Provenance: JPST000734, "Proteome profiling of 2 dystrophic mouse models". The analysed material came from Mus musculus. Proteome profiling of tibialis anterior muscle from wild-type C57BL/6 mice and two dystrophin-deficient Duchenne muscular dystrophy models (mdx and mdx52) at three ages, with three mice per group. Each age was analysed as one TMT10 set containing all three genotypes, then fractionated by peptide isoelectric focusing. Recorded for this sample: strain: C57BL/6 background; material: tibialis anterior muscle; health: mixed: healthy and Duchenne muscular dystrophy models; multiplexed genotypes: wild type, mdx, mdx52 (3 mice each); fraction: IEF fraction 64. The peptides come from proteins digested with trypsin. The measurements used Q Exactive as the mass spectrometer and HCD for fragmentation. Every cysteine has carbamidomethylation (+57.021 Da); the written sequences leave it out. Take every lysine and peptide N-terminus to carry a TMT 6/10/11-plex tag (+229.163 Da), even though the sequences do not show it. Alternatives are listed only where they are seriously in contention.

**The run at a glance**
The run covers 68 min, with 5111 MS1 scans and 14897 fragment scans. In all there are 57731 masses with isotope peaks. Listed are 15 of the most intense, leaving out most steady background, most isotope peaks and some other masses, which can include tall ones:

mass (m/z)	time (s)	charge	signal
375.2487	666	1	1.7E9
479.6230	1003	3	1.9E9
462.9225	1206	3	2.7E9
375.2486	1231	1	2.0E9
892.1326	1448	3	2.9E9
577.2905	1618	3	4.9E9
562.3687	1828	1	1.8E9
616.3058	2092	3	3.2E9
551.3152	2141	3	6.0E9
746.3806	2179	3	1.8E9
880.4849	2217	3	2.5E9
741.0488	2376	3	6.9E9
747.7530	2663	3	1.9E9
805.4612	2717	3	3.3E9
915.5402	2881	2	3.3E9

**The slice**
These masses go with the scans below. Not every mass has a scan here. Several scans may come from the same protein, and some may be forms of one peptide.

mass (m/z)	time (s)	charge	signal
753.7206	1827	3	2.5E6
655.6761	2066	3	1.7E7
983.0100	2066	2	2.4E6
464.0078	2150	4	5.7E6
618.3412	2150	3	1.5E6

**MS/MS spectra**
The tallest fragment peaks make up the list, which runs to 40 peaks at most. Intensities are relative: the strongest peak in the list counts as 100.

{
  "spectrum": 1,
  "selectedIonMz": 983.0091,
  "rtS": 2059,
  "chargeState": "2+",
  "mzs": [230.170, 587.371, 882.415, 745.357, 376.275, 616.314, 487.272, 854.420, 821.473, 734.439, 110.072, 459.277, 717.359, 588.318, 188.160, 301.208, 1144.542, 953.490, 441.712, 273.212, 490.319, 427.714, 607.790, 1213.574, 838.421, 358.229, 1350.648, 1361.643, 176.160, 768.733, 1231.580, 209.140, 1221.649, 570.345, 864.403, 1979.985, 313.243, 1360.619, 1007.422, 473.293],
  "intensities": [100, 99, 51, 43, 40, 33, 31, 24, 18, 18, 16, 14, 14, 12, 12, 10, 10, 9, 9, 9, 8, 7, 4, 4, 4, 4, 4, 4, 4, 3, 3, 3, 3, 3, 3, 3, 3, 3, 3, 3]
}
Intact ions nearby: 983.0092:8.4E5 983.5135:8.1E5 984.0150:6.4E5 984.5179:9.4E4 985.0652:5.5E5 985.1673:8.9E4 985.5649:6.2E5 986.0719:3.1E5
ID: AGEEEHVYSFPNK
Confidence in the match: 0.99
Alternatives: none close
What each peak is:
* 376.28 = y(1)
* 490.32 = y(2)
* 587.37 = y(3)
* 734.44 = y(4)
* 821.47 = y(5)
* 301.21 = b(1)
* 358.23 = b(2)
* 487.27 = b(3)
* 616.31 = b(4)
* 745.36 = b(5)
* 882.42 = b(6)
* 441.71 = b(6)²⁺
* 1144.54 = b(8)
* 1231.58 = b(9)
* 473.29 = y(2)-NH3
* 570.35 = y(3)-NH3
* 864.40 = b(6)-H2O
* 1213.57 = b(9)-H2O
* 273.21 = a(1)
* 459.28 = a(3)
* 588.32 = a(4)
* 717.36 = a(5)
* 854.42 = a(6)
* 110.07 = immonium H
* 230.17 = cleaved tag

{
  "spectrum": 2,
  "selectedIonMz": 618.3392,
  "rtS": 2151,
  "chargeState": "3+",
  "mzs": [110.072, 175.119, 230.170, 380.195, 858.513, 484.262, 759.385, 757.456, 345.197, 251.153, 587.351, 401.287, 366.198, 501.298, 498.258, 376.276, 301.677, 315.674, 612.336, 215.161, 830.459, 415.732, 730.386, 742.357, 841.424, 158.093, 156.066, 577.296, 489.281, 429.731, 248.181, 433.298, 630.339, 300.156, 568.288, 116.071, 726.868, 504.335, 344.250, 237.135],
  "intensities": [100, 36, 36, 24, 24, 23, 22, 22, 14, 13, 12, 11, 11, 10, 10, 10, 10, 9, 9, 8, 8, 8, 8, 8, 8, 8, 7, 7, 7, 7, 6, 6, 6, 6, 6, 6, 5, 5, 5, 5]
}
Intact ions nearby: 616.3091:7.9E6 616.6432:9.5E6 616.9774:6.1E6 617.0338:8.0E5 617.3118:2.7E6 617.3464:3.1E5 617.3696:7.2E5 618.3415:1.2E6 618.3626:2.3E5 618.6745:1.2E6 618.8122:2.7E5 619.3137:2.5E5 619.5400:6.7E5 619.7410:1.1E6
ID: RDEEVHTGLGELLR
Confidence in the match: 0.99
Alternatives: none close
What each peak is:
* 175.12 = y(1)
* 401.29 = y(3)
* 587.35 = y(5)
* 757.46 = y(7)
* 612.34 = y(11)²⁺
* 501.30 = b(2)
* 251.15 = b(2)²⁺
* 630.34 = b(3)
* 315.67 = b(3)²⁺
* 759.39 = b(4)
* 380.20 = b(4)²⁺
* 429.73 = b(5)²⁺
* 498.26 = b(6)²⁺
* 577.30 = b(8)²⁺
* 726.87 = b(11)²⁺
* 158.09 = y(1)-NH3
* 489.28 = y(9)-H2O²⁺
* 742.36 = b(4)-NH3
* 841.42 = b(5)-NH3
* 568.29 = b(8)-H2O²⁺
* 237.14 = VH internal
* 300.16 = LGE internal
* 110.07 = immonium H
* 230.17 = cleaved tag

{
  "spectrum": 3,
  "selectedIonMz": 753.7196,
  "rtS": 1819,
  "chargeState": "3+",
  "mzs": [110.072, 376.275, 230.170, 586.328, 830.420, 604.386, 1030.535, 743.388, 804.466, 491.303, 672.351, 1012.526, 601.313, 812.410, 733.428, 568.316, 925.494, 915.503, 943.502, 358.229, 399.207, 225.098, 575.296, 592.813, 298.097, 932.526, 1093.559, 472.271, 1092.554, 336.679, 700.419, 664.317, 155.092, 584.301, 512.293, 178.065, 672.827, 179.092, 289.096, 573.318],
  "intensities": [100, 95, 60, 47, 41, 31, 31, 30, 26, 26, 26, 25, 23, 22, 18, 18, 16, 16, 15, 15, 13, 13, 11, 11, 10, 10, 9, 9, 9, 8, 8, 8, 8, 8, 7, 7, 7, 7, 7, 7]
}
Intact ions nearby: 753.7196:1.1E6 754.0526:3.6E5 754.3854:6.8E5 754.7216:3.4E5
ID: QNEAASLSHCQAELDK
Confidence in the match: 0.99
Alternatives: none close
What each peak is:
* 376.28 = y(1)
* 491.30 = y(2)
* 604.39 = y(3)
* 733.43 = y(4)
* 804.47 = y(5)
* 932.53 = y(6)
* 1092.55 = y(7)
* 358.23 = b(1)
* 472.27 = b(2)
* 601.31 = b(3)
* 672.35 = b(4)
* 743.39 = b(5)
* 830.42 = b(6)
* 943.50 = b(7)
* 1030.54 = b(8)
* 584.30 = b(9)²⁺
* 664.32 = b(10)²⁺
* 915.50 = y(6)-NH3
* 812.41 = b(6)-H2O
* 925.49 = b(7)-H2O
* 1012.53 = b(8)-H2O
* 575.30 = b(9)-H2O²⁺
* 573.32 = a(3)
* 225.10 = SH internal
* 289.10 = CQ internal
* 298.10 = HC internal
* 110.07 = immonium H
* 230.17 = cleaved tag
* 1093.56 = y(7) iso1

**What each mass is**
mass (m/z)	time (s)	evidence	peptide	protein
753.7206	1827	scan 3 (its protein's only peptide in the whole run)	QNEAASLSHCQAELDK	Gbp7 (rests on one peptide)
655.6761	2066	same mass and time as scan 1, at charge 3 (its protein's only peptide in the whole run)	AGEEEHVYSFPNK	Pxn (rests on one peptide)
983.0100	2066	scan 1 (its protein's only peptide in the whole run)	AGEEEHVYSFPNK	Pxn (rests on one peptide)
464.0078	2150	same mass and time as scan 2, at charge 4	RDEEVHTGLGELLR	Serpinh1
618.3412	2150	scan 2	RDEEVHTGLGELLR	Serpinh1